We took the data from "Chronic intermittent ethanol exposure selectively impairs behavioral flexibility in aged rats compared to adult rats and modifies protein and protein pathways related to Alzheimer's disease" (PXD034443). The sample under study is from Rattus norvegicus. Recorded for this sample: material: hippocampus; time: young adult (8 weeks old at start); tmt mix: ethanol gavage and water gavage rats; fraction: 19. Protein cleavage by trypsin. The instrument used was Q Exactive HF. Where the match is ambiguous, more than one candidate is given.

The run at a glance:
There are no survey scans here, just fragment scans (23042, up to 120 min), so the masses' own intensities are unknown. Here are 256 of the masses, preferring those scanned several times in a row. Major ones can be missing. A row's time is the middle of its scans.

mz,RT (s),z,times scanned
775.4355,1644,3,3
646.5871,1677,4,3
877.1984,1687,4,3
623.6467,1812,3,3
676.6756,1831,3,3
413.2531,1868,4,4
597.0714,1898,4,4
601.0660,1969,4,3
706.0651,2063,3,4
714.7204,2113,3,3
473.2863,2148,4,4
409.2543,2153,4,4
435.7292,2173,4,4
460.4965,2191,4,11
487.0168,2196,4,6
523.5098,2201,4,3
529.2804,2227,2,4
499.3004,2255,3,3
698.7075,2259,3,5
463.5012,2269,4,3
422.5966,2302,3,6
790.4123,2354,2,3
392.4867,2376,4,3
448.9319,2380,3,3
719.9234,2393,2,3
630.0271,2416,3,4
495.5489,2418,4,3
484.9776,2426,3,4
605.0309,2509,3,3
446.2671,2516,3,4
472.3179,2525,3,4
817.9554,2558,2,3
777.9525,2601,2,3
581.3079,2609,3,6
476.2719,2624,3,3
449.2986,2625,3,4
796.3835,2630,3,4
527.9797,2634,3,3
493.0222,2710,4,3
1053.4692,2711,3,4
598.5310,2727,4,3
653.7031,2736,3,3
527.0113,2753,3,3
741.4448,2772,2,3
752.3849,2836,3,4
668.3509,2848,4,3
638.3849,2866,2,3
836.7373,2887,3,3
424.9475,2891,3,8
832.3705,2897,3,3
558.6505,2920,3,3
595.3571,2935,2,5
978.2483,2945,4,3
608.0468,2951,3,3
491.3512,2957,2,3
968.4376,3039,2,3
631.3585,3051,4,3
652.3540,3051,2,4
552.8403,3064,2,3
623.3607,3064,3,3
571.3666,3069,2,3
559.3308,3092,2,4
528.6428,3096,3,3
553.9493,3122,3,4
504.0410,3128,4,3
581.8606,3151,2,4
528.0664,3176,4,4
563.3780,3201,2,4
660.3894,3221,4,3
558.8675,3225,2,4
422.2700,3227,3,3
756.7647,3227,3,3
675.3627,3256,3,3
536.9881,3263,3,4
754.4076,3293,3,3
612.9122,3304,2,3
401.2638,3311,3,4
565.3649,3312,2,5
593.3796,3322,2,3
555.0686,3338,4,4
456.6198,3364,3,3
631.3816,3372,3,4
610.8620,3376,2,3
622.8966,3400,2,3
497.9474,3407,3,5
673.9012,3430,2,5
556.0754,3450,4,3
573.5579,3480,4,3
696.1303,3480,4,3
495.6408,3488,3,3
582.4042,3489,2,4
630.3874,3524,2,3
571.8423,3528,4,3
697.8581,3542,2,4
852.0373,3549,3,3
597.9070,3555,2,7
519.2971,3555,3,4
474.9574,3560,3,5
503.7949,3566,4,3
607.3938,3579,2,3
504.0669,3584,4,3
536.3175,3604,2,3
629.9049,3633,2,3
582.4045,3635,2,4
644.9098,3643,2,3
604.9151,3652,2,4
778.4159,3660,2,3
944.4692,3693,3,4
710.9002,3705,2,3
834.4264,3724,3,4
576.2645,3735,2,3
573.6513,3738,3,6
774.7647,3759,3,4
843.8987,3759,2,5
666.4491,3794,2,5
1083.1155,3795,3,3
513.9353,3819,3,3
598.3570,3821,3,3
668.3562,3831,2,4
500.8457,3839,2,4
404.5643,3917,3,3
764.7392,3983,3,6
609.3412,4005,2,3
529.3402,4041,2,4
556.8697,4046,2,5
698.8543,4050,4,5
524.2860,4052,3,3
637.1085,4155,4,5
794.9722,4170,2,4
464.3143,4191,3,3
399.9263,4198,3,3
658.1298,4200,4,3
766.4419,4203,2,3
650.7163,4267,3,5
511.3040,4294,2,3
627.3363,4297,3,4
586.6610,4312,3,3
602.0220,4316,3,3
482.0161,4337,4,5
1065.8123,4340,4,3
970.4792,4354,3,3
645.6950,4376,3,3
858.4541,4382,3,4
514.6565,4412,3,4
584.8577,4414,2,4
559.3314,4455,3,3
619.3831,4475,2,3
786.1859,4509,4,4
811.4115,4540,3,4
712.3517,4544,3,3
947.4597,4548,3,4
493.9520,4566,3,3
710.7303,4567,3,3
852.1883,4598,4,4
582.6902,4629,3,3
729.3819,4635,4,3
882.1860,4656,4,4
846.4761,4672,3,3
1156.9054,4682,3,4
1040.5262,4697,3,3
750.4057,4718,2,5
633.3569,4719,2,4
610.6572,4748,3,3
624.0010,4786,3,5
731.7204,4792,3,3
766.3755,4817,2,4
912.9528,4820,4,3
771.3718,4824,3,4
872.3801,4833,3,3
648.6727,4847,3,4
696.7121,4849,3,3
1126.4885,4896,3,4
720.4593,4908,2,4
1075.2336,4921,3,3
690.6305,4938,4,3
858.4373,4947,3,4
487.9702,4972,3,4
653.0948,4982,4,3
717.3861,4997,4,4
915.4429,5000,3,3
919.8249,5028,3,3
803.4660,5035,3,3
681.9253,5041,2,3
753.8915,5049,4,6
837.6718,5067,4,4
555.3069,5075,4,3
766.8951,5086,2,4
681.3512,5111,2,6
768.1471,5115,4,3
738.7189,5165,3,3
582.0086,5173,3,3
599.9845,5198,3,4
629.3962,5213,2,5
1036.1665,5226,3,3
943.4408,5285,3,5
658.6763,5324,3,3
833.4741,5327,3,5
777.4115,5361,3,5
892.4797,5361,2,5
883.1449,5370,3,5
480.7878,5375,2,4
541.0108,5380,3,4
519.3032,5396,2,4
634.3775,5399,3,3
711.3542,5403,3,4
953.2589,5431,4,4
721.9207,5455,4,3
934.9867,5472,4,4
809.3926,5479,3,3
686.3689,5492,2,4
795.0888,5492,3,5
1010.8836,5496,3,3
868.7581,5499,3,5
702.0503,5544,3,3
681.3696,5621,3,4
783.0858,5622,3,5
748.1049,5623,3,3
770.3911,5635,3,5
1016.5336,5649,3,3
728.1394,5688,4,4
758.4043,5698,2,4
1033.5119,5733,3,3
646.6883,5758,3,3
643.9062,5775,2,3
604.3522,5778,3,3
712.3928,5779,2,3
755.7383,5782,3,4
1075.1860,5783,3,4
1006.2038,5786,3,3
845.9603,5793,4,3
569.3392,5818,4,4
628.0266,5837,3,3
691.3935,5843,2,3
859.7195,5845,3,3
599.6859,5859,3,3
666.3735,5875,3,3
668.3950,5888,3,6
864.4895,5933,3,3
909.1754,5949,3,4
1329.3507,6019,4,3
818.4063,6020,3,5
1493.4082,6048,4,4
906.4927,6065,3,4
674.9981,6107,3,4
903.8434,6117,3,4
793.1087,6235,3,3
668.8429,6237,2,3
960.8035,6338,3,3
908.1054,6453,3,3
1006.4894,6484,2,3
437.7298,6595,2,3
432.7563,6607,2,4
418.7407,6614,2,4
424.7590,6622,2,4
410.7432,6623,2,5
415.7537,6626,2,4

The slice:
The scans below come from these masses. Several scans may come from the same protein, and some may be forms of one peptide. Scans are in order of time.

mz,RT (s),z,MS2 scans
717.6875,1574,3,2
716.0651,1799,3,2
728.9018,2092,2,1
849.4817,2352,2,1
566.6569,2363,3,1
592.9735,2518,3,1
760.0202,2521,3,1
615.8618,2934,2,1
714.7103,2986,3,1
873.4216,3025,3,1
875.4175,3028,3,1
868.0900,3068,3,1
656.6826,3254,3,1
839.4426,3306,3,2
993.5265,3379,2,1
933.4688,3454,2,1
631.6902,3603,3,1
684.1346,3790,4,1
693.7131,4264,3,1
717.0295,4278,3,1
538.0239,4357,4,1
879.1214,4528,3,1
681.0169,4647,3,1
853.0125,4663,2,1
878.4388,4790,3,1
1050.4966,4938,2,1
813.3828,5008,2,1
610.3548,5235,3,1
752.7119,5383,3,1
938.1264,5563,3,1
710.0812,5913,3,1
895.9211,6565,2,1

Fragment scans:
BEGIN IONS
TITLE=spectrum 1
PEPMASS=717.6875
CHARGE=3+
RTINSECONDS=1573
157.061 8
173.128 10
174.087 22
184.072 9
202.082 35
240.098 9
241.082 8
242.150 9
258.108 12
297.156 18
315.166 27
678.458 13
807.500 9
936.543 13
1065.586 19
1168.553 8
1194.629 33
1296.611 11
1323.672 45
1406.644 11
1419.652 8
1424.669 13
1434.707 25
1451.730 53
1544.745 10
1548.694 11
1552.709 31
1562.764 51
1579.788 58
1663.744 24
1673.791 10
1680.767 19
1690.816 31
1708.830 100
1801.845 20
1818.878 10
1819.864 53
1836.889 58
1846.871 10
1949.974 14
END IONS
Explained peaks: {"a2": 174.087, "b2-H2O": 184.072, "b2": 202.082, "internal QE-H2O": 240.098, "internal LQ": 242.150, "internal QE": 258.108, "b3-H2O": 297.156, "b3": 315.166, "y3": 678.458, "y4": 807.500, "y5": 936.543, "y6": 1065.586, "y7": 1194.629, "y8": 1323.672, "y9-NH3": 1434.707, "y9": 1451.730, "y10-NH3": 1562.764, "y10": 1579.788, "y11-H2O": 1690.816, "y11": 1708.830, "y12-H2O": 1818.878, "y12-NH3": 1819.864, "y12": 1836.889, "y13": 1949.974}
Leading candidate: NSLQEQQEEEEEARK[TMTpro] (very strong, 99%)

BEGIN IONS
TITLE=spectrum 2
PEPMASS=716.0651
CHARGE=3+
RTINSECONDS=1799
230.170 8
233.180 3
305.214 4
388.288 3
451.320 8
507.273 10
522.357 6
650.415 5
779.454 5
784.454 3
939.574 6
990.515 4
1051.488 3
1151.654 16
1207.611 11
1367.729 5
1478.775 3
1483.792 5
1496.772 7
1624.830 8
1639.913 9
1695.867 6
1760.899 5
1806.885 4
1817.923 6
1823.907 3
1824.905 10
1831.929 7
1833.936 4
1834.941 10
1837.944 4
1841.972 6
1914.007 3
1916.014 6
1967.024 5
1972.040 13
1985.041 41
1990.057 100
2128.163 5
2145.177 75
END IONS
Explained peaks: {"tag ion": 305.214, "y1": 451.320, "b2": 507.273, "y2": 522.357, "y3": 650.415, "y4": 779.454, "b3": 939.574, "b5": 1151.654, "y8": 1207.611, "b7": 1367.729, "b8": 1496.772, "b9": 1624.830, "y9": 1639.913, "b10": 1695.867}
Leading candidate: [TMTpro]-SDK[TMTpro]PDSEEQAK[TMTpro] (very strong, 99%)

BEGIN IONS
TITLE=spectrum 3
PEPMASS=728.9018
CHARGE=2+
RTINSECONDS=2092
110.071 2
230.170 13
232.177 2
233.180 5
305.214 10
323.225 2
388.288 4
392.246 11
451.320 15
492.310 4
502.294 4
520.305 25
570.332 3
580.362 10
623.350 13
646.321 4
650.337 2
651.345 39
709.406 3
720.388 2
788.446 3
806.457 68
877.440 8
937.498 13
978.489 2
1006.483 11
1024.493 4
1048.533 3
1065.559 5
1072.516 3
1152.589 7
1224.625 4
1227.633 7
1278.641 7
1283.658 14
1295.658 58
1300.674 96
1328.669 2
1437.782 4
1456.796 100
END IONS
Explained peaks: {"tag ion": 305.214, "b1": 392.246, "y1": 451.320, "a2": 492.310, "b2-H2O": 502.294, "b2": 520.305, "y2": 580.362, "a3": 623.350, "b3": 651.345, "y3": 709.406, "p-NH3^2+": 720.388, "y4-H2O": 788.446, "y4": 806.457, "b5": 877.440, "y5": 937.498, "a6": 978.489, "b6": 1006.483, "y6-NH3": 1048.533, "y6": 1065.559, "p": 1456.796}
Leading candidate: [TMTpro]-SQMPEEK[TMTpro] (very strong, 99%)

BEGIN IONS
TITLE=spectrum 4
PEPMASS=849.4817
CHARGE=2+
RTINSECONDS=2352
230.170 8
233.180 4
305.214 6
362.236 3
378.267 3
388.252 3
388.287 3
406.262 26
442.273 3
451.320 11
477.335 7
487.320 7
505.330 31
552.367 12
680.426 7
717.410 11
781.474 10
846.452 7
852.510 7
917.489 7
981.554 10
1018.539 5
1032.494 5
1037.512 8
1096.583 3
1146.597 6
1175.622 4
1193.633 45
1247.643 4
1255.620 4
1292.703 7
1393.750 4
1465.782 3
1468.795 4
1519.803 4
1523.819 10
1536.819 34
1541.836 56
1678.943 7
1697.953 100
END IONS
Explained peaks: {"tag ion": 305.214, "a1": 378.267, "b1": 406.262, "y1": 451.320, "a2": 477.335, "b2-H2O": 487.320, "b2": 505.330, "y2": 552.367, "y3": 680.426, "b4": 717.410, "y4": 781.474, "b5": 846.452, "y5": 852.510, "b6": 917.489, "y6": 981.554, "b7": 1018.539, "y7": 1096.583, "b8": 1146.597, "y8-H2O": 1175.622, "y8": 1193.633, "b9": 1247.643, "y9": 1292.703, "p": 1697.953}
Leading candidate: [TMTpro]-TVPN[Deamidated]EATQTK[TMTpro] (very strong, 99%)

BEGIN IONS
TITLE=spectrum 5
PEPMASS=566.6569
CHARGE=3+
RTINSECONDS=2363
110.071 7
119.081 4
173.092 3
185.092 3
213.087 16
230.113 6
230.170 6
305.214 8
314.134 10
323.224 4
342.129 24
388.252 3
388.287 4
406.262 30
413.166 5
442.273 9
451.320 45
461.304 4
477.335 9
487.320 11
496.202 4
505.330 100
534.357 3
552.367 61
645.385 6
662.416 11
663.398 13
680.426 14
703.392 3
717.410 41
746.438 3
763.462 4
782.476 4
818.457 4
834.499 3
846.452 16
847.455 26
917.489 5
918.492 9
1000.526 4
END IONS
The same neutral mass as scan 4, at another charge and at about the same time. Shared peaks include that scan's b1, b2, b4, b5, b6, y1, y2 and y3.
Explained peaks: {"internal AT": 173.092, "internal PN[Deamidated]-CO": 185.092, "internal PN[Deamidated]": 213.087, "internal TQ": 230.113, "tag ion": 305.214, "internal PN[Deamidated]E": 342.129, "b1": 406.262, "internal PN[Deamidated]EA": 413.166, "y1": 451.320, "a2": 477.335, "b2-H2O": 487.320, "b2": 505.330, "y2-H2O": 534.357, "y2": 552.367, "y3-H2O": 662.416, "y3-NH3": 663.398, "y3": 680.426, "b4": 717.410, "y4-H2O": 763.462, "a5": 818.457, "y5-H2O": 834.499, "b5": 846.452, "b6": 917.489, "b7-H2O": 1000.526}
Leading candidate: [TMTpro]-TVPN[Deamidated]EATQTK[TMTpro] (very strong, 98%)

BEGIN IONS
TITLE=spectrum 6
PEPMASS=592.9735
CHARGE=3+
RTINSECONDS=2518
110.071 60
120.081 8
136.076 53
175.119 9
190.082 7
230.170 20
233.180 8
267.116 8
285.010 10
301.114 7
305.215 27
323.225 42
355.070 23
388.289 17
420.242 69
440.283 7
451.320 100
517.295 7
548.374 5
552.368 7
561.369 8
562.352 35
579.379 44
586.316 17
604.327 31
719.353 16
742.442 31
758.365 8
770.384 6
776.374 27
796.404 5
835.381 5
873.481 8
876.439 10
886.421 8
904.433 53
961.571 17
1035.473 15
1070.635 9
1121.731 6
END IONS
Explained peaks: {"imm Y": 136.076, "internal N[Deamidated]GQ": 301.114, "tag ion": 305.215, "b1": 420.242, "y1": 451.320, "b2": 517.295, "y2-H2O": 561.369, "y2-NH3": 562.352, "y2": 579.379, "b3-H2O": 586.316, "b3": 604.327, "b4": 719.353, "y3": 742.442, "b5-H2O": 758.365, "b5": 776.374, "y4": 873.481, "a6": 876.439, "b6-H2O": 886.421, "b6": 904.433, "b7": 1035.473}
Leading candidate: [TMTpro]-DPSN[Deamidated]GQMYQK[TMTpro] (very strong, 99%)

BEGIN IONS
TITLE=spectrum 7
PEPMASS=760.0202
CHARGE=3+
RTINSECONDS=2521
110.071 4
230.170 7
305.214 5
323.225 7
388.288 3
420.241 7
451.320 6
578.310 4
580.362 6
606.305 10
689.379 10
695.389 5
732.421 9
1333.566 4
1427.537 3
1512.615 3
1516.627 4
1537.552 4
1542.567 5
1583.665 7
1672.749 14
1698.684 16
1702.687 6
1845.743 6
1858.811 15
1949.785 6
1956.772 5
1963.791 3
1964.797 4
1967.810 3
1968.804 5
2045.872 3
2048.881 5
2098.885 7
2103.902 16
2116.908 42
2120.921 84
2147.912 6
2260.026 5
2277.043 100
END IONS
Explained peaks: {"tag ion": 305.214, "b1": 420.241, "y1": 451.320, "a3": 578.310, "y2": 580.362, "b3": 606.305, "y3": 695.389, "y8": 1333.566, "b11": 1583.665, "y11": 1672.749, "b12": 1698.684, "y13": 1858.811}
Leading candidate: [TMTpro]-DGEPIENEEEDDEK[TMTpro] + a sodium ion in place of a proton (+21.982 Da) (site open) (weak, 40%)

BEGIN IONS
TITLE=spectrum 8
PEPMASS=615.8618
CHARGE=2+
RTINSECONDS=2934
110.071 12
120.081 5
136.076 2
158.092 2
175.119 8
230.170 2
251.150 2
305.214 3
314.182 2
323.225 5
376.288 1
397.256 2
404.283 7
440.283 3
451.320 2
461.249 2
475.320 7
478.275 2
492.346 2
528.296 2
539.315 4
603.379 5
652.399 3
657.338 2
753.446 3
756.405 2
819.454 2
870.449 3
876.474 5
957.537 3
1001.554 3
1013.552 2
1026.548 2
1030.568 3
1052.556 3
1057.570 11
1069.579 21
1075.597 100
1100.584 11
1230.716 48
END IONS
Explained peaks: {"imm F": 120.081, "imm Y": 136.076, "y1-NH3": 158.092, "y1": 175.119, "tag ion": 305.214, "y3-NH3": 314.182, "a1": 440.283, "y4-NH3": 461.249, "y4": 478.275, "b2": 539.315, "b3": 652.399, "b4": 753.446, "b6": 957.537, "p": 1230.716}
Leading candidate: [TMTpro]-YALTFGVR (strong, 90%)

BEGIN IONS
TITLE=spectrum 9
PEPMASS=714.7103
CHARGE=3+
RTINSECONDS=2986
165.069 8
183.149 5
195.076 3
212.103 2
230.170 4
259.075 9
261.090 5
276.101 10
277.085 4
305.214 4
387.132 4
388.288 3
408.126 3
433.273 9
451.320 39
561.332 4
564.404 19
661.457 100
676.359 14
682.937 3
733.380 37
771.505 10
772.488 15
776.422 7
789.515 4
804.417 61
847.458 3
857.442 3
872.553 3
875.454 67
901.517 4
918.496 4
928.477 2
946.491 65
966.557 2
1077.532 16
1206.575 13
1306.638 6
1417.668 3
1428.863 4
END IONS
Explained peaks: {"internal EM[Oxidation]-H2O": 259.075, "internal ME": 261.090, "internal M[Oxidation]Q": 276.101, "internal EM[Oxidation]": 277.085, "tag ion": 305.214, "internal MEM[Oxidation]": 408.126, "b1": 433.273, "y1": 451.320, "b2": 561.332, "y2": 564.404, "y3": 661.457, "b3": 676.359, "b4": 733.380, "y4-H2O": 771.505, "y4-NH3": 772.488, "a5": 776.422, "y4": 789.515, "b5": 804.417, "a6": 847.458, "b6-H2O": 857.442, "y5-CH4SO": 872.553, "b6": 875.454, "a7": 918.496, "b7-H2O": 928.477, "b7": 946.491, "b8": 1077.532, "b9": 1206.575, "b11-CH4SO": 1417.668}
Leading candidate: [TMTpro]-QQDGAAAMEM[Oxidation]QPLK[TMTpro] (very strong, 99%)

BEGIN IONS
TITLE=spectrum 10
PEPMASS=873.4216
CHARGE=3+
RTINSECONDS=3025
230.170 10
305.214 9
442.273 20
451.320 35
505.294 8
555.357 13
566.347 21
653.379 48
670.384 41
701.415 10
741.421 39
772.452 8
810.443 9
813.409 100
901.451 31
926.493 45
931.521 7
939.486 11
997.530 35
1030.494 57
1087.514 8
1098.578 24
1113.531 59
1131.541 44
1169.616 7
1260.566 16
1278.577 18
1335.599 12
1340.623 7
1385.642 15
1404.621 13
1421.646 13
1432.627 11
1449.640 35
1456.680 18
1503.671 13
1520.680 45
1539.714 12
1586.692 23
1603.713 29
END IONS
Explained peaks: {"tag ion": 305.214, "b1": 442.273, "y1": 451.320, "b2": 555.357, "y2": 566.347, "y3": 653.379, "b3": 670.384, "b4": 741.421, "y4": 813.409, "b5": 901.451, "y5": 926.493, "y6": 997.530, "b6": 1030.494, "y7": 1098.578, "b7-H2O": 1113.531, "b7": 1131.541, "y8": 1169.616, "b8-H2O": 1260.566, "b8": 1278.577, "b9": 1335.599, "b10-CH4SO": 1385.642, "a10": 1421.646, "b10-NH3": 1432.627, "b10": 1449.640, "b11-CH4SO": 1456.680, "b11": 1520.680, "b12-H2O": 1603.713}
Leading candidate: [TMTpro]-HLDAC[Carbamidomethyl]ETM[Oxidation]GNATAIC[Carbamidomethyl]SDK[TMTpro] (very strong, 99%)

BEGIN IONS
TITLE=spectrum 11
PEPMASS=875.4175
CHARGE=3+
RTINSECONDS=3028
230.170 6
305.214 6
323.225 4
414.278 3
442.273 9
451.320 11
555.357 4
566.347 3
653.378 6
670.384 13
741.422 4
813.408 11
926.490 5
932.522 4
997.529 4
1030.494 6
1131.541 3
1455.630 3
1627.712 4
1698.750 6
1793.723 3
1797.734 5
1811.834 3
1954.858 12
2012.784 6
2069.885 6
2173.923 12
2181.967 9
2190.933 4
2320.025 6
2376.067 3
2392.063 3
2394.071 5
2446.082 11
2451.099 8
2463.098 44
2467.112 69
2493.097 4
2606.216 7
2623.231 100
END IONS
Explained peaks: nothing assigned
Leading candidate: no confident match

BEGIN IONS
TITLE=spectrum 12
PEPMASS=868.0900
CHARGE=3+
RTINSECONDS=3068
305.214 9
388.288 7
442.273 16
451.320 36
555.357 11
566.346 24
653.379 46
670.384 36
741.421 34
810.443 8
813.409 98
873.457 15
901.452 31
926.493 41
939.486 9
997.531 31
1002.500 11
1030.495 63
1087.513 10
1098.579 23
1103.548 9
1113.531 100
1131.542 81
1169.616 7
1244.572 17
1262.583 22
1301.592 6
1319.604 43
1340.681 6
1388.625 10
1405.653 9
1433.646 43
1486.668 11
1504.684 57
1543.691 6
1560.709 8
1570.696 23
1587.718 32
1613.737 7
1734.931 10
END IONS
Compared with scan 10, the neutral mass is about 15.99 Da lighter. Recurring here: scan 10's y1, y2, y3, y4, y5, y6, y7 and y8. Shifted by that mass: that scan's b8 to 1262.583, b9 to 1319.604, b10 to 1433.646, b11 to 1504.684.
Explained peaks: {"tag ion": 305.214, "b1": 442.273, "y1": 451.320, "b2": 555.357, "y2": 566.346, "y3": 653.379, "b3": 670.384, "b4": 741.421, "y4": 813.409, "a5": 873.457, "b5": 901.452, "y5": 926.493, "y6": 997.531, "a6": 1002.500, "b6": 1030.495, "y7": 1098.579, "a7": 1103.548, "b7-H2O": 1113.531, "b7": 1131.542, "y8": 1169.616, "b8-H2O": 1244.572, "b8": 1262.583, "b9-H2O": 1301.592, "b9": 1319.604, "y10": 1340.681, "a10": 1405.653, "b10": 1433.646, "b11-H2O": 1486.668, "b11": 1504.684, "b12-H2O": 1587.718}
Leading candidate: [TMTpro]-HLDAC[Carbamidomethyl]ETMGNATAIC[Carbamidomethyl]SDK[TMTpro] (very strong, 99%)

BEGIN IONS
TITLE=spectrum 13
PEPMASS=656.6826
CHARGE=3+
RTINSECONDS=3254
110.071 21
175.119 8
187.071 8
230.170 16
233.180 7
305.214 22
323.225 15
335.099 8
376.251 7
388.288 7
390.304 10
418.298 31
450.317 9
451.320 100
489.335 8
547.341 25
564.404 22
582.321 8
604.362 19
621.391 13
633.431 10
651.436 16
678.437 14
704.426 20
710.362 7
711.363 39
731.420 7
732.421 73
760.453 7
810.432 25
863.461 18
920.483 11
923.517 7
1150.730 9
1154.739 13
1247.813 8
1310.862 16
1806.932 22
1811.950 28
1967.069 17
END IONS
Explained peaks: {"internal EG": 187.071, "tag ion": 305.214, "a1": 390.304, "b1": 418.298, "y1": 451.320, "b2": 547.341, "y2": 564.404, "b3": 604.362, "y3-H2O": 633.431, "y3": 651.436, "a4": 704.426, "b4": 732.421, "b5": 863.461, "b6": 920.483}
Leading candidate: [TMTpro]-LEGQMGED[Dehydrated]GNSIK[TMTpro] (weak, 40%); or [TMTpro]-LEGQMGE[Dehydrated]DGNSIK[TMTpro] (weak, 40%); or [TMTpro]-LEGQMGEDGNS[Dehydrated]IK[TMTpro] (very weak, 10%)
The doubt is over which residue is modified.

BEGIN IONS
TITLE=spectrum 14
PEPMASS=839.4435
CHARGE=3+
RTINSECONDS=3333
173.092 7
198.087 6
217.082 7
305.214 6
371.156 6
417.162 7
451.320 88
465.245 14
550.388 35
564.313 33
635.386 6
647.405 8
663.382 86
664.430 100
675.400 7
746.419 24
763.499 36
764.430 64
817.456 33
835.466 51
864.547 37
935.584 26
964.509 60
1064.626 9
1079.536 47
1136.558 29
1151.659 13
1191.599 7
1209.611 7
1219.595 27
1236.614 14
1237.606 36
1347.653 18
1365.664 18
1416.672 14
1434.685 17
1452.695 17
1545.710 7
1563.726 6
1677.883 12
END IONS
Explained peaks: {"internal TA": 173.092, "internal SE": 217.082, "tag ion": 305.214, "internal TAED": 417.162, "y1": 451.320, "b1": 465.245, "y2": 550.388, "b2": 564.313, "a3": 635.386, "y3-NH3": 647.405, "b3": 663.382, "y3": 664.430, "b4-H2O": 746.419, "y4": 763.499, "b4": 764.430, "b5-H2O": 817.456, "b5": 835.466, "y5": 864.547, "y6": 935.584, "b6": 964.509, "y7": 1064.626, "b7": 1079.536, "b8": 1136.558, "y8": 1151.659, "a9": 1209.611, "b9-H2O": 1219.595, "b9": 1237.606, "b10-H2O": 1347.653, "b10": 1365.664, "b11-H2O": 1434.685, "b11": 1452.695, "b12-H2O": 1563.726}
Leading candidate: [TMTpro]-C[Carbamidomethyl]VVTAEDGTQSEATVNVK[TMTpro] (very strong, 99%)

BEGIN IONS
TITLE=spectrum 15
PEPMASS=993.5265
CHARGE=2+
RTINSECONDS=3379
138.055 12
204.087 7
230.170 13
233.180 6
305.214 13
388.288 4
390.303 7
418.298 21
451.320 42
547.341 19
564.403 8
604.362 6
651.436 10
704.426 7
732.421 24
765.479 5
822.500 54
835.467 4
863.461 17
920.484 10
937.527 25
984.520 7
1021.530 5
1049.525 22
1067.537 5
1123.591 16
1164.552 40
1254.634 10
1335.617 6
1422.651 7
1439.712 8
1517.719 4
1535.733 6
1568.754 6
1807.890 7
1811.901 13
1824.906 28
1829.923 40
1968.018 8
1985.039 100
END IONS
Explained peaks: {"tag ion": 305.214, "a1": 390.303, "b1": 418.298, "y1": 451.320, "b2": 547.341, "y2": 564.403, "b3": 604.362, "y3": 651.436, "a4": 704.426, "b4": 732.421, "y4": 765.479, "y5": 822.500, "a5": 835.467, "b5": 863.461, "b6": 920.484, "y6": 937.527, "p-H2O^2+": 984.520, "a7": 1021.530, "b7": 1049.525, "y8": 1123.591, "b8": 1164.552, "y9": 1254.634, "b10": 1335.617, "b11": 1422.651, "y11": 1439.712, "b12-H2O": 1517.719, "b12": 1535.733, "y12": 1568.754}
Leading candidate: [TMTpro]-LEGQMGEDGNSIK[TMTpro] (very strong, 99%)

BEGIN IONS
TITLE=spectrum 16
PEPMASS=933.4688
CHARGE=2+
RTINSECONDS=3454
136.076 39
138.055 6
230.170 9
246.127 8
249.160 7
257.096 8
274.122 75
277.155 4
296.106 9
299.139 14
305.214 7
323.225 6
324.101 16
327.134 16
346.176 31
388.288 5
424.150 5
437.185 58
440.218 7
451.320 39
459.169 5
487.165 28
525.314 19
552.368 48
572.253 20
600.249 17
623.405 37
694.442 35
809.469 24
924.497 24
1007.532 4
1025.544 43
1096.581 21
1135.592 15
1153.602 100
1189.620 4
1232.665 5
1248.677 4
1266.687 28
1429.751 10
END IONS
Explained peaks: {"imm Y": 136.076, "a2": 246.127, "internal YI-CO": 249.160, "b2": 274.122, "internal YI": 277.155, "internal C[Carbamidomethyl]Y-CO": 296.106, "internal YY-CO": 299.139, "tag ion": 305.214, "internal C[Carbamidomethyl]Y": 324.101, "internal YY": 327.134, "b3": 437.185, "internal YYI": 440.218, "y1": 451.320, "internal C[Carbamidomethyl]YY": 487.165, "y2": 552.368, "a4": 572.253, "b4": 600.249, "y3": 623.405, "y4": 694.442, "y5": 809.469, "y6": 924.497, "y7-H2O": 1007.532, "y7": 1025.544, "y8": 1096.581, "y9-H2O": 1135.592, "y9": 1153.602, "y10-H2O": 1248.677, "y10": 1266.687, "y11": 1429.751}
Leading candidate: LC[Carbamidomethyl]YYIGATDDAATK[TMTpro] (very strong, 99%)

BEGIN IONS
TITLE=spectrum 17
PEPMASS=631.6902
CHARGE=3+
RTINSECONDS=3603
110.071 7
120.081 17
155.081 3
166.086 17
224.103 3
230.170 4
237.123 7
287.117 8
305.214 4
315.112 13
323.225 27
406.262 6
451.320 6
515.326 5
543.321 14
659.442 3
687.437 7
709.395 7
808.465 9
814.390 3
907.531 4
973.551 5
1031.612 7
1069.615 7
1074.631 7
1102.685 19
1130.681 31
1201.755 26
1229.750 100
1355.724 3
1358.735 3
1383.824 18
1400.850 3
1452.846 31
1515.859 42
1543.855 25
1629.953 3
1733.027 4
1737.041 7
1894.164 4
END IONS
Explained peaks: nothing assigned
Leading candidate: unknown

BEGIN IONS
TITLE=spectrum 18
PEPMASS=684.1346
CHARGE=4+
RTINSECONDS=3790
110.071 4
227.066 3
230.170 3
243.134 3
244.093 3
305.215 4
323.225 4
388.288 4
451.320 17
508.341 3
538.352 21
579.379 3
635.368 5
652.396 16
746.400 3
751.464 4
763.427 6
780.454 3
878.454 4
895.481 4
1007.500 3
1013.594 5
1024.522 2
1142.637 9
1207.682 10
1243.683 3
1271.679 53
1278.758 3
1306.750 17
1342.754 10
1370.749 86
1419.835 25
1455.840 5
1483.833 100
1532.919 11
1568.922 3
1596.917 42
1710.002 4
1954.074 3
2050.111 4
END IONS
Explained peaks: {"internal LE": 243.134, "internal DQ": 244.093, "tag ion": 305.215, "y1": 451.320, "y2": 538.352, "y3-NH3": 635.368, "y3": 652.396, "y4-NH3": 763.427, "y4": 780.454, "y5-NH3": 878.454, "y5": 895.481, "y6-NH3": 1007.500, "b3": 1013.594, "y6": 1024.522, "b4": 1142.637, "b5-CH4SO": 1207.682, "a5": 1243.683, "b5": 1271.679, "b6-CH4SO": 1306.750, "a6": 1342.754, "b6": 1370.749, "b7-CH4SO": 1419.835, "a7": 1455.840, "b7": 1483.833, "b8-CH4SO": 1532.919, "a8": 1568.922, "b8": 1596.917, "b9": 1710.002, "b11": 1954.074}
Leading candidate: [TMTpro]-K[TMTpro]M[Oxidation]EEEVLLLEDQNSK[TMTpro] (very strong, 99%)

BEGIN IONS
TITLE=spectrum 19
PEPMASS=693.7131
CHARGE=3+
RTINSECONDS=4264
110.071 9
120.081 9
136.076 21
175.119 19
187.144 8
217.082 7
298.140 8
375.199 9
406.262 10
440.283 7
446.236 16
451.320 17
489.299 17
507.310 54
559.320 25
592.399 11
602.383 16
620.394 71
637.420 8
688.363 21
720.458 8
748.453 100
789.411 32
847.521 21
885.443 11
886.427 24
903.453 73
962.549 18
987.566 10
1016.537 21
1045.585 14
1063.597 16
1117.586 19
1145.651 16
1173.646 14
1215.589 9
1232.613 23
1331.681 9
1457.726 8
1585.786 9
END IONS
Explained peaks: {"y1": 175.119, "internal DT": 217.082, "y3": 375.199, "b1": 406.262, "y4": 446.236, "b2-H2O": 489.299, "b2": 507.310, "y5": 559.320, "a3": 592.399, "b3-H2O": 602.383, "b3": 620.394, "y6": 688.363, "a4": 720.458, "b4": 748.453, "y7": 789.411, "b5": 847.521, "y8-H2O": 885.443, "y8-NH3": 886.427, "y8": 903.453, "b6": 962.549, "y9": 1016.537, "b7-H2O": 1045.585, "b7": 1063.597, "y10": 1117.586, "y11-NH3": 1215.589, "y11": 1232.613, "y12": 1331.681}
Leading candidate: [TMTpro]-TTLQVDTLNTELAAER (very strong, 99%)

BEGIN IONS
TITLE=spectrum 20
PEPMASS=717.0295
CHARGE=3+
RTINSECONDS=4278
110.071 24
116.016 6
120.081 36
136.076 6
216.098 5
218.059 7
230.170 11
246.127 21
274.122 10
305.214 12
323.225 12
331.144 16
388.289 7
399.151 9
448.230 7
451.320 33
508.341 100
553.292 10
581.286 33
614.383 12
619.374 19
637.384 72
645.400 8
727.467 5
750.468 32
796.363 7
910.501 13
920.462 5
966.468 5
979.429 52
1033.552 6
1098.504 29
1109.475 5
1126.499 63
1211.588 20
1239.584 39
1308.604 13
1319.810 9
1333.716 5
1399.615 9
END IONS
Explained peaks: {"imm H": 110.071, "imm F": 120.081, "b2": 218.059, "internal LC[Carbamidomethyl]-CO": 246.127, "internal LC[Carbamidomethyl]": 274.122, "tag ion": 305.214, "b3": 331.144, "internal PGED": 399.151, "y1": 451.320, "y2": 508.341, "a5": 553.292, "b5": 581.286, "y3-H2O": 619.374, "y3": 637.384, "y4": 750.468, "y5": 910.501, "b9": 979.429, "a10": 1098.504, "b10": 1126.499, "a11": 1211.588, "b11": 1239.584, "b12": 1399.615}
Leading candidate: C[Carbamidomethyl]GILHPGEDFLC[Carbamidomethyl]LEGK[TMTpro] (moderate, 70%); or C[Carbamidomethyl]GIIHPGEDFLC[Carbamidomethyl]LEGK[TMTpro] (very weak, 25%)
Leucine and isoleucine cannot be told apart here.

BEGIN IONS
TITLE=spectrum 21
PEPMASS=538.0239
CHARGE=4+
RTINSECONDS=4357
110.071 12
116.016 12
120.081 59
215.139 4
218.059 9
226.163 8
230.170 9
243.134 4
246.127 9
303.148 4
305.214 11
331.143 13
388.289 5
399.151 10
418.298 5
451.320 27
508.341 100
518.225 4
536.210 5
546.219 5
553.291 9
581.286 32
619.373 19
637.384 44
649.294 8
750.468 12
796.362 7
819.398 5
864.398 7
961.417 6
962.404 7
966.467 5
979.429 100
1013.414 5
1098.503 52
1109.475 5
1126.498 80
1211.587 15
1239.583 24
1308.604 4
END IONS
Explained peaks: {"imm H": 110.071, "imm F": 120.081, "internal LE-CO": 215.139, "b2": 218.059, "y1^2+": 226.163, "internal LE": 243.134, "a3": 303.148, "tag ion": 305.214, "b3": 331.143, "internal PGED": 399.151, "y1": 451.320, "y2": 508.341, "internal PGEDF": 546.219, "a5": 553.291, "b5": 581.286, "y3-H2O": 619.373, "y3": 637.384, "y4": 750.468, "b8": 864.398, "b9-H2O": 961.417, "b9": 979.429, "a10": 1098.503, "b10": 1126.498, "a11": 1211.587, "b11": 1239.583}
Leading candidate: C[Carbamidomethyl]GILHPGEDFLC[Carbamidomethyl]LEGK[TMTpro] (moderate, 70%); or C[Carbamidomethyl]GIIHPGEDFLC[Carbamidomethyl]LEGK[TMTpro] (very weak, 25%)
Leucine and isoleucine cannot be told apart here.

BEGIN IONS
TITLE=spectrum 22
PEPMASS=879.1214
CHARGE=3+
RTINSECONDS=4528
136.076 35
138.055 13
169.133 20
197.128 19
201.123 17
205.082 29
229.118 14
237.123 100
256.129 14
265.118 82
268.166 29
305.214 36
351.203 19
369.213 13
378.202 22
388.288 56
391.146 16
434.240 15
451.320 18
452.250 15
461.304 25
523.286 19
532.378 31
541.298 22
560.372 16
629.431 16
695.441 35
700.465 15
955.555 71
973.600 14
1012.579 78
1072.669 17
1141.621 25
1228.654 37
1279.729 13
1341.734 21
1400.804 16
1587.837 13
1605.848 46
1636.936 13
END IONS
Explained peaks: {"imm Y": 136.076, "y2": 205.082, "a2": 237.123, "b2": 265.118, "internal PVA": 268.166, "tag ion": 305.214, "internal PVAT": 369.213, "b3": 378.202, "y4": 391.146, "internal PVATTA": 541.298, "internal VK[TMTpro]P": 629.431, "internal YVK[TMTpro]": 695.441, "internal K[TMTpro]PVA": 700.465, "internal PYYVK[TMTpro]": 955.555, "b11-H2O": 1587.837, "b11": 1605.848}
Leading candidate: TYLSEGPYYVK[TMTpro]PVATTAVEGAD (weak, 60%)

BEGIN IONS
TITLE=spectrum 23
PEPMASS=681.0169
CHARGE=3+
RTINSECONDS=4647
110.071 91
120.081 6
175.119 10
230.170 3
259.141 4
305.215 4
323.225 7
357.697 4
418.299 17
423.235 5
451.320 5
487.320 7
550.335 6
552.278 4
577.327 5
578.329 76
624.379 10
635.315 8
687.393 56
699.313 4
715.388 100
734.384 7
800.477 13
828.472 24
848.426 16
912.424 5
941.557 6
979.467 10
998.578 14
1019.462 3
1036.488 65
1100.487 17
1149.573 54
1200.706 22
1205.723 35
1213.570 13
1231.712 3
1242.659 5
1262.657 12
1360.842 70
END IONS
Explained peaks: {"imm H": 110.071, "imm F": 120.081, "y1": 175.119, "y2-NH3": 259.141, "tag ion": 305.215, "b1": 418.299, "y3": 423.235, "a2": 550.335, "y4": 552.278, "b2": 578.329, "y5-CH4SO": 635.315, "a3": 687.393, "y5": 699.313, "b3": 715.388, "y6-CH4SO": 734.384, "a4": 800.477, "b4": 828.472, "y7-CH4SO": 848.426, "y7": 912.424, "b5": 941.557, "y8-CH4SO": 979.467, "b6": 998.578, "y9-CH4SO": 1036.488, "y9": 1100.487, "y10-CH4SO": 1149.573, "y10": 1213.570, "y11-CH4SO": 1262.657}
Leading candidate: [TMTpro]-LC[Carbamidomethyl]HLLGMNVM[Oxidation]EFTR (very strong, 99%)

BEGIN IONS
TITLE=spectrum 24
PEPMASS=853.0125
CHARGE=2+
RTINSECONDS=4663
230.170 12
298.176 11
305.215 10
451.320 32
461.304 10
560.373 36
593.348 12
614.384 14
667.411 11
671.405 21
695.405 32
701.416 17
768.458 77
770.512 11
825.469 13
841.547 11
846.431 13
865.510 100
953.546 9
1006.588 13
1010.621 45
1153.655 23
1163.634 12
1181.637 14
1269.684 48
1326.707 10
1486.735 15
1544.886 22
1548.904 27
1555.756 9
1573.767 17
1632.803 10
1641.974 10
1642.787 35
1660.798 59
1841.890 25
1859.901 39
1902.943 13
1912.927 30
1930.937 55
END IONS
Explained peaks: {"tag ion": 305.215, "y1": 451.320, "y2": 614.384, "a3": 667.411, "b3": 695.405, "y3": 701.416, "y6": 1010.621}
Leading candidate: [TMTpro]-YNIPLVSYK[TMTpro] (very strong, 99%)

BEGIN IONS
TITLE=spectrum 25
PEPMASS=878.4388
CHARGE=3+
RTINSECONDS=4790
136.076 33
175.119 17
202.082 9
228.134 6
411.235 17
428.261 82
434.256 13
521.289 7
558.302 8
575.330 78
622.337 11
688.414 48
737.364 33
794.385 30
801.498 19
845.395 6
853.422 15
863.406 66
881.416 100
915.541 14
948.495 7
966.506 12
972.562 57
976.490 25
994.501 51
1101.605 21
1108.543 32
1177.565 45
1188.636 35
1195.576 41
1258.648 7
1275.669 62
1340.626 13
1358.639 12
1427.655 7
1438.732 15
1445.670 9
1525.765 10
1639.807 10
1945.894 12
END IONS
Explained peaks: {"imm Y": 136.076, "y1": 175.119, "internal NS": 202.082, "internal IN": 228.134, "y4-NH3": 411.235, "y4": 428.261, "b1": 434.256, "b2": 521.289, "y5-NH3": 558.302, "y5": 575.330, "b3": 622.337, "y6": 688.414, "b4": 737.364, "b5": 794.385, "y7": 801.498, "a6": 853.422, "b6-H2O": 863.406, "b6": 881.416, "y8": 915.541, "a7": 966.506, "y9": 972.562, "b7-H2O": 976.490, "b7": 994.501, "y10": 1101.605, "b8": 1108.543, "b9-H2O": 1177.565, "y11": 1188.636, "b9": 1195.576, "y12-NH3": 1258.648, "y12": 1275.669, "b10-H2O": 1340.626, "b10": 1358.639, "b11-H2O": 1427.655, "y13": 1438.732, "b11": 1445.670, "y14": 1525.765, "y15": 1639.807, "b16": 1945.894}
Leading candidate: [TMTpro]-ESTDGSINSYSSEGNLIFPGVR (very strong, 99%)

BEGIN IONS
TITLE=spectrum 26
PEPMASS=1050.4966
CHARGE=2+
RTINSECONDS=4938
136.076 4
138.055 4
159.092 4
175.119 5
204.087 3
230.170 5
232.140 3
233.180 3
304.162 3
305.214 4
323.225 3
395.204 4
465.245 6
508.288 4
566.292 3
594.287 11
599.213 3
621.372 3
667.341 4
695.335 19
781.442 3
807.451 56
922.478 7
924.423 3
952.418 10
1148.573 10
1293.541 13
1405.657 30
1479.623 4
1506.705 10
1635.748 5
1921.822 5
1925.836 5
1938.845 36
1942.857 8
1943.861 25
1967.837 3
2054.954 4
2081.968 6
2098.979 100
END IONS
Explained peaks: {"imm Y": 136.076, "imm W": 159.092, "y1": 175.119, "y2": 232.140, "tag ion": 305.214, "y3": 395.204, "b1": 465.245, "y4": 508.288, "a2": 566.292, "b2": 594.287, "internal PC[Carbamidomethyl]PED": 599.213, "y5": 621.372, "a3": 667.341, "b3": 695.335, "y6": 807.451, "y7": 922.478, "a5": 924.423, "b5": 952.418, "y9": 1148.573, "b8": 1293.541, "y11": 1405.657, "b9": 1479.623, "y12": 1506.705, "y13": 1635.748}
Leading candidate: [TMTpro]-C[Carbamidomethyl]ETPC[Carbamidomethyl]PEDWLLYGR (very strong, 99%)

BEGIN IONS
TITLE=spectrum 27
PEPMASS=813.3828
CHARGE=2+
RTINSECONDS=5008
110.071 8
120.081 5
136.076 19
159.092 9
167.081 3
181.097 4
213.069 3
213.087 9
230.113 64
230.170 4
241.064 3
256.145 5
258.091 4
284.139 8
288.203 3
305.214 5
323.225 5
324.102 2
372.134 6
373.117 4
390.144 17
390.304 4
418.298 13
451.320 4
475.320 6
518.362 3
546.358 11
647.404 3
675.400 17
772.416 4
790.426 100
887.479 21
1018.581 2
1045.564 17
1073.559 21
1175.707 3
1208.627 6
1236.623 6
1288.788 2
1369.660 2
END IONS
Explained peaks: {"imm Y": 136.076, "imm W": 159.092, "y2-NH3": 213.087, "y2": 230.113, "internal PW-CO": 256.145, "internal C[Carbamidomethyl]P": 258.091, "internal PW": 284.139, "tag ion": 305.214, "internal YC[Carbamidomethyl]": 324.102, "y3-H2O": 372.134, "y3-NH3": 373.117, "y3": 390.144, "a1": 390.304, "b1": 418.298, "b2": 475.320, "a3": 518.362, "b3": 546.358, "a4": 647.404, "b4": 675.400, "b5-H2O": 772.416, "b5": 790.426, "b6": 887.479, "a7": 1045.564, "b7": 1073.559, "a8": 1208.627, "b8": 1236.623}
Leading candidate: [TMTpro]-LGAEDPWYC[Carbamidomethyl]PN (very strong, 99%)

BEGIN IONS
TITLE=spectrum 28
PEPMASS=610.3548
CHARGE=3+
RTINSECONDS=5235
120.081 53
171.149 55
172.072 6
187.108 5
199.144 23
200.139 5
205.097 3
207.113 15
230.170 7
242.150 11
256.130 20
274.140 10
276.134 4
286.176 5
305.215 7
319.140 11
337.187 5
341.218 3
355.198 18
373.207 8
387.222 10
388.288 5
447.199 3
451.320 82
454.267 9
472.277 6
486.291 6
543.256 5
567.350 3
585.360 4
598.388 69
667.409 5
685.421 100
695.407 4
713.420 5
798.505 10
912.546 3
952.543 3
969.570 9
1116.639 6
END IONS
Explained peaks: {"imm F": 120.081, "a2": 171.149, "internal GN": 172.072, "internal VS": 187.108, "b2": 199.144, "internal FG": 205.097, "internal LQ": 242.150, "internal VSS-H2O": 256.130, "internal VSS": 274.140, "internal QF": 276.134, "b3": 286.176, "tag ion": 305.215, "internal FGN": 319.140, "internal VLQ": 341.218, "b4-H2O": 355.198, "b4": 373.207, "internal SSVL": 387.222, "internal QFGN": 447.199, "y1": 451.320, "b5-H2O": 454.267, "b5": 472.277, "b6-H2O": 567.350, "b6": 585.360, "y2": 598.388, "y3-H2O": 667.409, "y3": 685.421, "b7-H2O": 695.407, "b7": 713.420, "y4": 798.505, "y5": 912.546, "y6-NH3": 952.543, "y6": 969.570, "y7": 1116.639}
Leading candidate: VVSSVLQFGNISFK[TMTpro] (very strong, 99%)

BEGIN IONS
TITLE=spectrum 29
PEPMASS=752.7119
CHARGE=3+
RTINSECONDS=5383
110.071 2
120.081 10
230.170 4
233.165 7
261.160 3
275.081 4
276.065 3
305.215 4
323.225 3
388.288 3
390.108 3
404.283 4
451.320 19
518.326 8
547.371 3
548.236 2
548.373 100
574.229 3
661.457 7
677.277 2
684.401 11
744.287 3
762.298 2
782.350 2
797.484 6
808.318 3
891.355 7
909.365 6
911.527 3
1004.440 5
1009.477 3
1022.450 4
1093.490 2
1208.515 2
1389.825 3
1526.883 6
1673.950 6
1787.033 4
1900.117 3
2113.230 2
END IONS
Explained peaks: {"imm F": 120.081, "a2": 233.165, "b2": 261.160, "internal C[Carbamidomethyl]N": 275.081, "internal DC[Carbamidomethyl]": 276.065, "tag ion": 305.215, "internal DC[Carbamidomethyl]N": 390.108, "y1": 451.320, "b5": 548.236, "y2": 548.373, "y3": 661.457, "b6": 677.277, "b7": 808.318, "b8-H2O": 891.355, "b8": 909.365, "b9-H2O": 1004.440, "b9": 1022.450, "b10": 1093.490, "b11": 1208.515}
Leading candidate: FLDGDEMTLADC[Carbamidomethyl]NLLPK[TMTpro] (very strong, 99%)

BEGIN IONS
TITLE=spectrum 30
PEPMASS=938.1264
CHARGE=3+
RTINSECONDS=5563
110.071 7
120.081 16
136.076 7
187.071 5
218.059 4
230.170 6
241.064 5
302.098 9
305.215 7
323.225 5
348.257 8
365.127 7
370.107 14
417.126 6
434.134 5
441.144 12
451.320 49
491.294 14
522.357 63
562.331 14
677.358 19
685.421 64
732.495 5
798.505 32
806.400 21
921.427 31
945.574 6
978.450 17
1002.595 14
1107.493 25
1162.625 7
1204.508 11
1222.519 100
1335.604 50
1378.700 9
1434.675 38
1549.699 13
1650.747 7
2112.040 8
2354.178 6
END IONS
Explained peaks: {"imm F": 120.081, "imm Y": 136.076, "internal AD": 187.071, "internal C[Carbamidomethyl]G": 218.059, "internal EDG": 302.098, "tag ion": 305.215, "internal C[Carbamidomethyl]GF": 365.127, "internal DEDG": 417.126, "internal DTC[Carbamidomethyl]G": 434.134, "y1": 451.320, "b1": 491.294, "y2": 522.357, "b2": 562.331, "b3": 677.358, "y3": 685.421, "y4": 798.505, "b4": 806.400, "b5": 921.427, "y5": 945.574, "b6": 978.450, "y6": 1002.595, "b7": 1107.493, "y7": 1162.625, "b8-H2O": 1204.508, "b8": 1222.519, "b9": 1335.604, "y9": 1378.700, "b10": 1434.675, "b11": 1549.699, "b12": 1650.747}
Leading candidate: [TMTpro]-WADEDGEDLVDTC[Carbamidomethyl]GFLYAK[TMTpro] (very strong, 99%)

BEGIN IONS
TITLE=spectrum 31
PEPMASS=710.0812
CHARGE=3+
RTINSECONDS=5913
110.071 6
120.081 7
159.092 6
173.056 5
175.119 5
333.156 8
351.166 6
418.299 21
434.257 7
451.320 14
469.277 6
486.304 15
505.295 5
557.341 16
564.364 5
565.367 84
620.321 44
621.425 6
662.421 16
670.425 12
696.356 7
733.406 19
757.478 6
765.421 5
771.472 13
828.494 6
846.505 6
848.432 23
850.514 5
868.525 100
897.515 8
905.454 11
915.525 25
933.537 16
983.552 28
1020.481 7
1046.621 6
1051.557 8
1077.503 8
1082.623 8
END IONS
Explained peaks: {"imm F": 120.081, "y1": 175.119, "b1": 418.299, "y4-NH3": 469.277, "y4": 486.304, "y5": 557.341, "b2": 565.367, "b3": 662.421, "y6": 670.425, "y7": 771.472, "b5-H2O": 828.494, "b5": 846.505, "y8-H2O": 850.514, "y8": 868.525, "b6-H2O": 915.525, "b6": 933.537, "y9": 983.552, "b7": 1046.621, "y10": 1082.623}
Leading candidate: [TMTpro]-LFPPSSLVDPTLAPLTR (very strong, 99%)

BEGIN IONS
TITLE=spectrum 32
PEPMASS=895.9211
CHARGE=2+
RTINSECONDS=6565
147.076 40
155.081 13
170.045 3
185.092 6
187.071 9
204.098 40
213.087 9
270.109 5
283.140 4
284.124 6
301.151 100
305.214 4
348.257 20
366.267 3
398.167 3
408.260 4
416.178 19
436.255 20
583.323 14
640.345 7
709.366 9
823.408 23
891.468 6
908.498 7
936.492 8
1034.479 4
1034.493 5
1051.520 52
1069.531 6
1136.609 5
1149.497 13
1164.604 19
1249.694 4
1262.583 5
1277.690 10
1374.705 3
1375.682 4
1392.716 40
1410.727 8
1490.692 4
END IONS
Explained peaks: {"y1": 147.076, "internal PG": 155.081, "internal DP-CO": 185.092, "y2-NH3": 187.071, "y2": 204.098, "internal DP": 213.087, "internal DPG": 270.109, "y3-H2O": 283.140, "y3-NH3": 284.124, "y3": 301.151, "tag ion": 305.214, "y4-H2O": 398.167, "a1": 408.260, "y4": 416.178, "b1": 436.255, "b2": 583.323, "b3": 640.345, "b4-H3PO4": 709.366, "b5-H3PO4": 823.408, "b6-H3PO4": 936.492, "b6": 1034.479, "b7-H3PO4": 1051.520, "b7": 1149.497, "b8-H3PO4": 1164.604, "b8": 1262.583, "b9-H3PO4": 1277.690, "b10-H3PO4": 1392.716, "b10": 1490.692}
Leading candidate: [TMTpro]-MFGS[Phospho]NLDLLDPGQ (very strong, 98%)

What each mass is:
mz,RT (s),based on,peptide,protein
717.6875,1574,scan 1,NSLQEQQEEEEEARK[TMTpro],Myh10
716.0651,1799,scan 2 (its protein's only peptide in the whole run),[TMTpro]-SDK[TMTpro]PDSEEQAK[TMTpro],Ctnnal1 (rests on one peptide)
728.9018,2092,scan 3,[TMTpro]-SQMPEEK[TMTpro],Atp2b2
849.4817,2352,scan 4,[TMTpro]-TVPN[Deamidated]EATQTK[TMTpro],Ncam1
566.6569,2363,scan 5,[TMTpro]-TVPN[Deamidated]EATQTK[TMTpro],Ncam1
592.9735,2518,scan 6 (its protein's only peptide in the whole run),[TMTpro]-DPSN[Deamidated]GQMYQK[TMTpro],Ube4a (rests on one peptide)
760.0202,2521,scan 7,"[TMTpro]-DGEPIENEEEDDEK[TMTpro] and a sodium ion in place of a proton (+21.982 Da), position not fixed by the fragments (only a guess)","Ncam1, if the peptide is right"
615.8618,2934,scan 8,[TMTpro]-YALTFGVR,Atp8a1
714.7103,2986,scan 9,[TMTpro]-QQDGAAAMEM[Oxidation]QPLK[TMTpro],Atp2b2
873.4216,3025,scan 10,[TMTpro]-HLDAC[Carbamidomethyl]ETM[Oxidation]GNATAIC[Carbamidomethyl]SDK[TMTpro],Atp2b2 (or a close relative)
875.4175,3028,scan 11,unassigned,-
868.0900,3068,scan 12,[TMTpro]-HLDAC[Carbamidomethyl]ETMGNATAIC[Carbamidomethyl]SDK[TMTpro],Atp2b2 (or a close relative)
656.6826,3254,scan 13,[TMTpro]-LEGQMGED[Dehydrated]GNSIK[TMTpro] (site uncertain),Ncam1
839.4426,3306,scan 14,[TMTpro]-C[Carbamidomethyl]VVTAEDGTQSEATVNVK[TMTpro],Ncam1
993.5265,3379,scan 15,[TMTpro]-LEGQMGEDGNSIK[TMTpro],Ncam1
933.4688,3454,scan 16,LC[Carbamidomethyl]YYIGATDDAATK[TMTpro],Manf
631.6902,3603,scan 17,unassigned,-
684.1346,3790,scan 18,[TMTpro]-K[TMTpro]M[Oxidation]EEEVLLLEDQNSK[TMTpro],Myh10
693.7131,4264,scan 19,[TMTpro]-TTLQVDTLNTELAAER,Myh10
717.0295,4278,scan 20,C[Carbamidomethyl]GILHPGEDFLC[Carbamidomethyl]LEGK[TMTpro] (I or L uncertain),Atp2b2 (or a close relative)
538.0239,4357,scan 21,C[Carbamidomethyl]GILHPGEDFLC[Carbamidomethyl]LEGK[TMTpro] (I or L uncertain),Atp2b2 (or a close relative)
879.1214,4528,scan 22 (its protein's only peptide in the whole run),TYLSEGPYYVK[TMTpro]PVATTAVEGAD (uncertain),"Psmd5, if the peptide is right (rests on one peptide)"
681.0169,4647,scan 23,[TMTpro]-LC[Carbamidomethyl]HLLGMNVM[Oxidation]EFTR,Myh10
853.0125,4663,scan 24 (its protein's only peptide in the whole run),[TMTpro]-YNIPLVSYK[TMTpro],Snrk (rests on one peptide)
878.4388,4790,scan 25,[TMTpro]-ESTDGSINSYSSEGNLIFPGVR,Rims1
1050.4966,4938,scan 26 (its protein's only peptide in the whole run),[TMTpro]-C[Carbamidomethyl]ETPC[Carbamidomethyl]PEDWLLYGR,Clec2l (rests on one peptide)
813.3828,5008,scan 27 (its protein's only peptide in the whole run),[TMTpro]-LGAEDPWYC[Carbamidomethyl]PN,Usp15 (rests on one peptide)
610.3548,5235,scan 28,VVSSVLQFGNISFK[TMTpro],Myh10
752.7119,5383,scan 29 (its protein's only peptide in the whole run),FLDGDEMTLADC[Carbamidomethyl]NLLPK[TMTpro],Clic4 (rests on one peptide)
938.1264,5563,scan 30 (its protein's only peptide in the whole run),[TMTpro]-WADEDGEDLVDTC[Carbamidomethyl]GFLYAK[TMTpro],Cd302 (rests on one peptide)
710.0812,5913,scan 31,[TMTpro]-LFPPSSLVDPTLAPLTR,Rims1 (or a close relative)
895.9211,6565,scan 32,[TMTpro]-MFGS[Phospho]NLDLLDPGQ,Prkar2a

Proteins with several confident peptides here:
- Scans 1, 18, 19, 23 and 28: 5 peptides of Myosin-10 (Myh10, Q9JLT0). These scans cover residues 349-362, 381-394, 982-996, 1346-1360 and 1762-1777 of its 1976 residues.
- Scans 3, 9, 10, 12, 20 and 21: 4 peptides of Plasma membrane calcium-transporting ATPase 2 (Atp2b2, P11506). These scans cover residues 350-363, 483-500, 589-595 and 745-760 of its 1243 residues. 2 of the peptides could also come from a close relative.
- Scans 4, 5, 13, 14 and 15: 3 peptides of Neural cell adhesion molecule 1 (Ncam1, P13596). These scans cover residues 96-113, 617-629 and 843-852 of its 858 residues. Scan 7 may belong here too.
- Scans 25 and 31: 2 peptides of Regulating synaptic membrane exocytosis protein 1 (Rims1, Q9JIR4). These scans cover residues 1411-1432 and 1581-1597 of its 1615 residues. 1 of the peptides could also come from a close relative.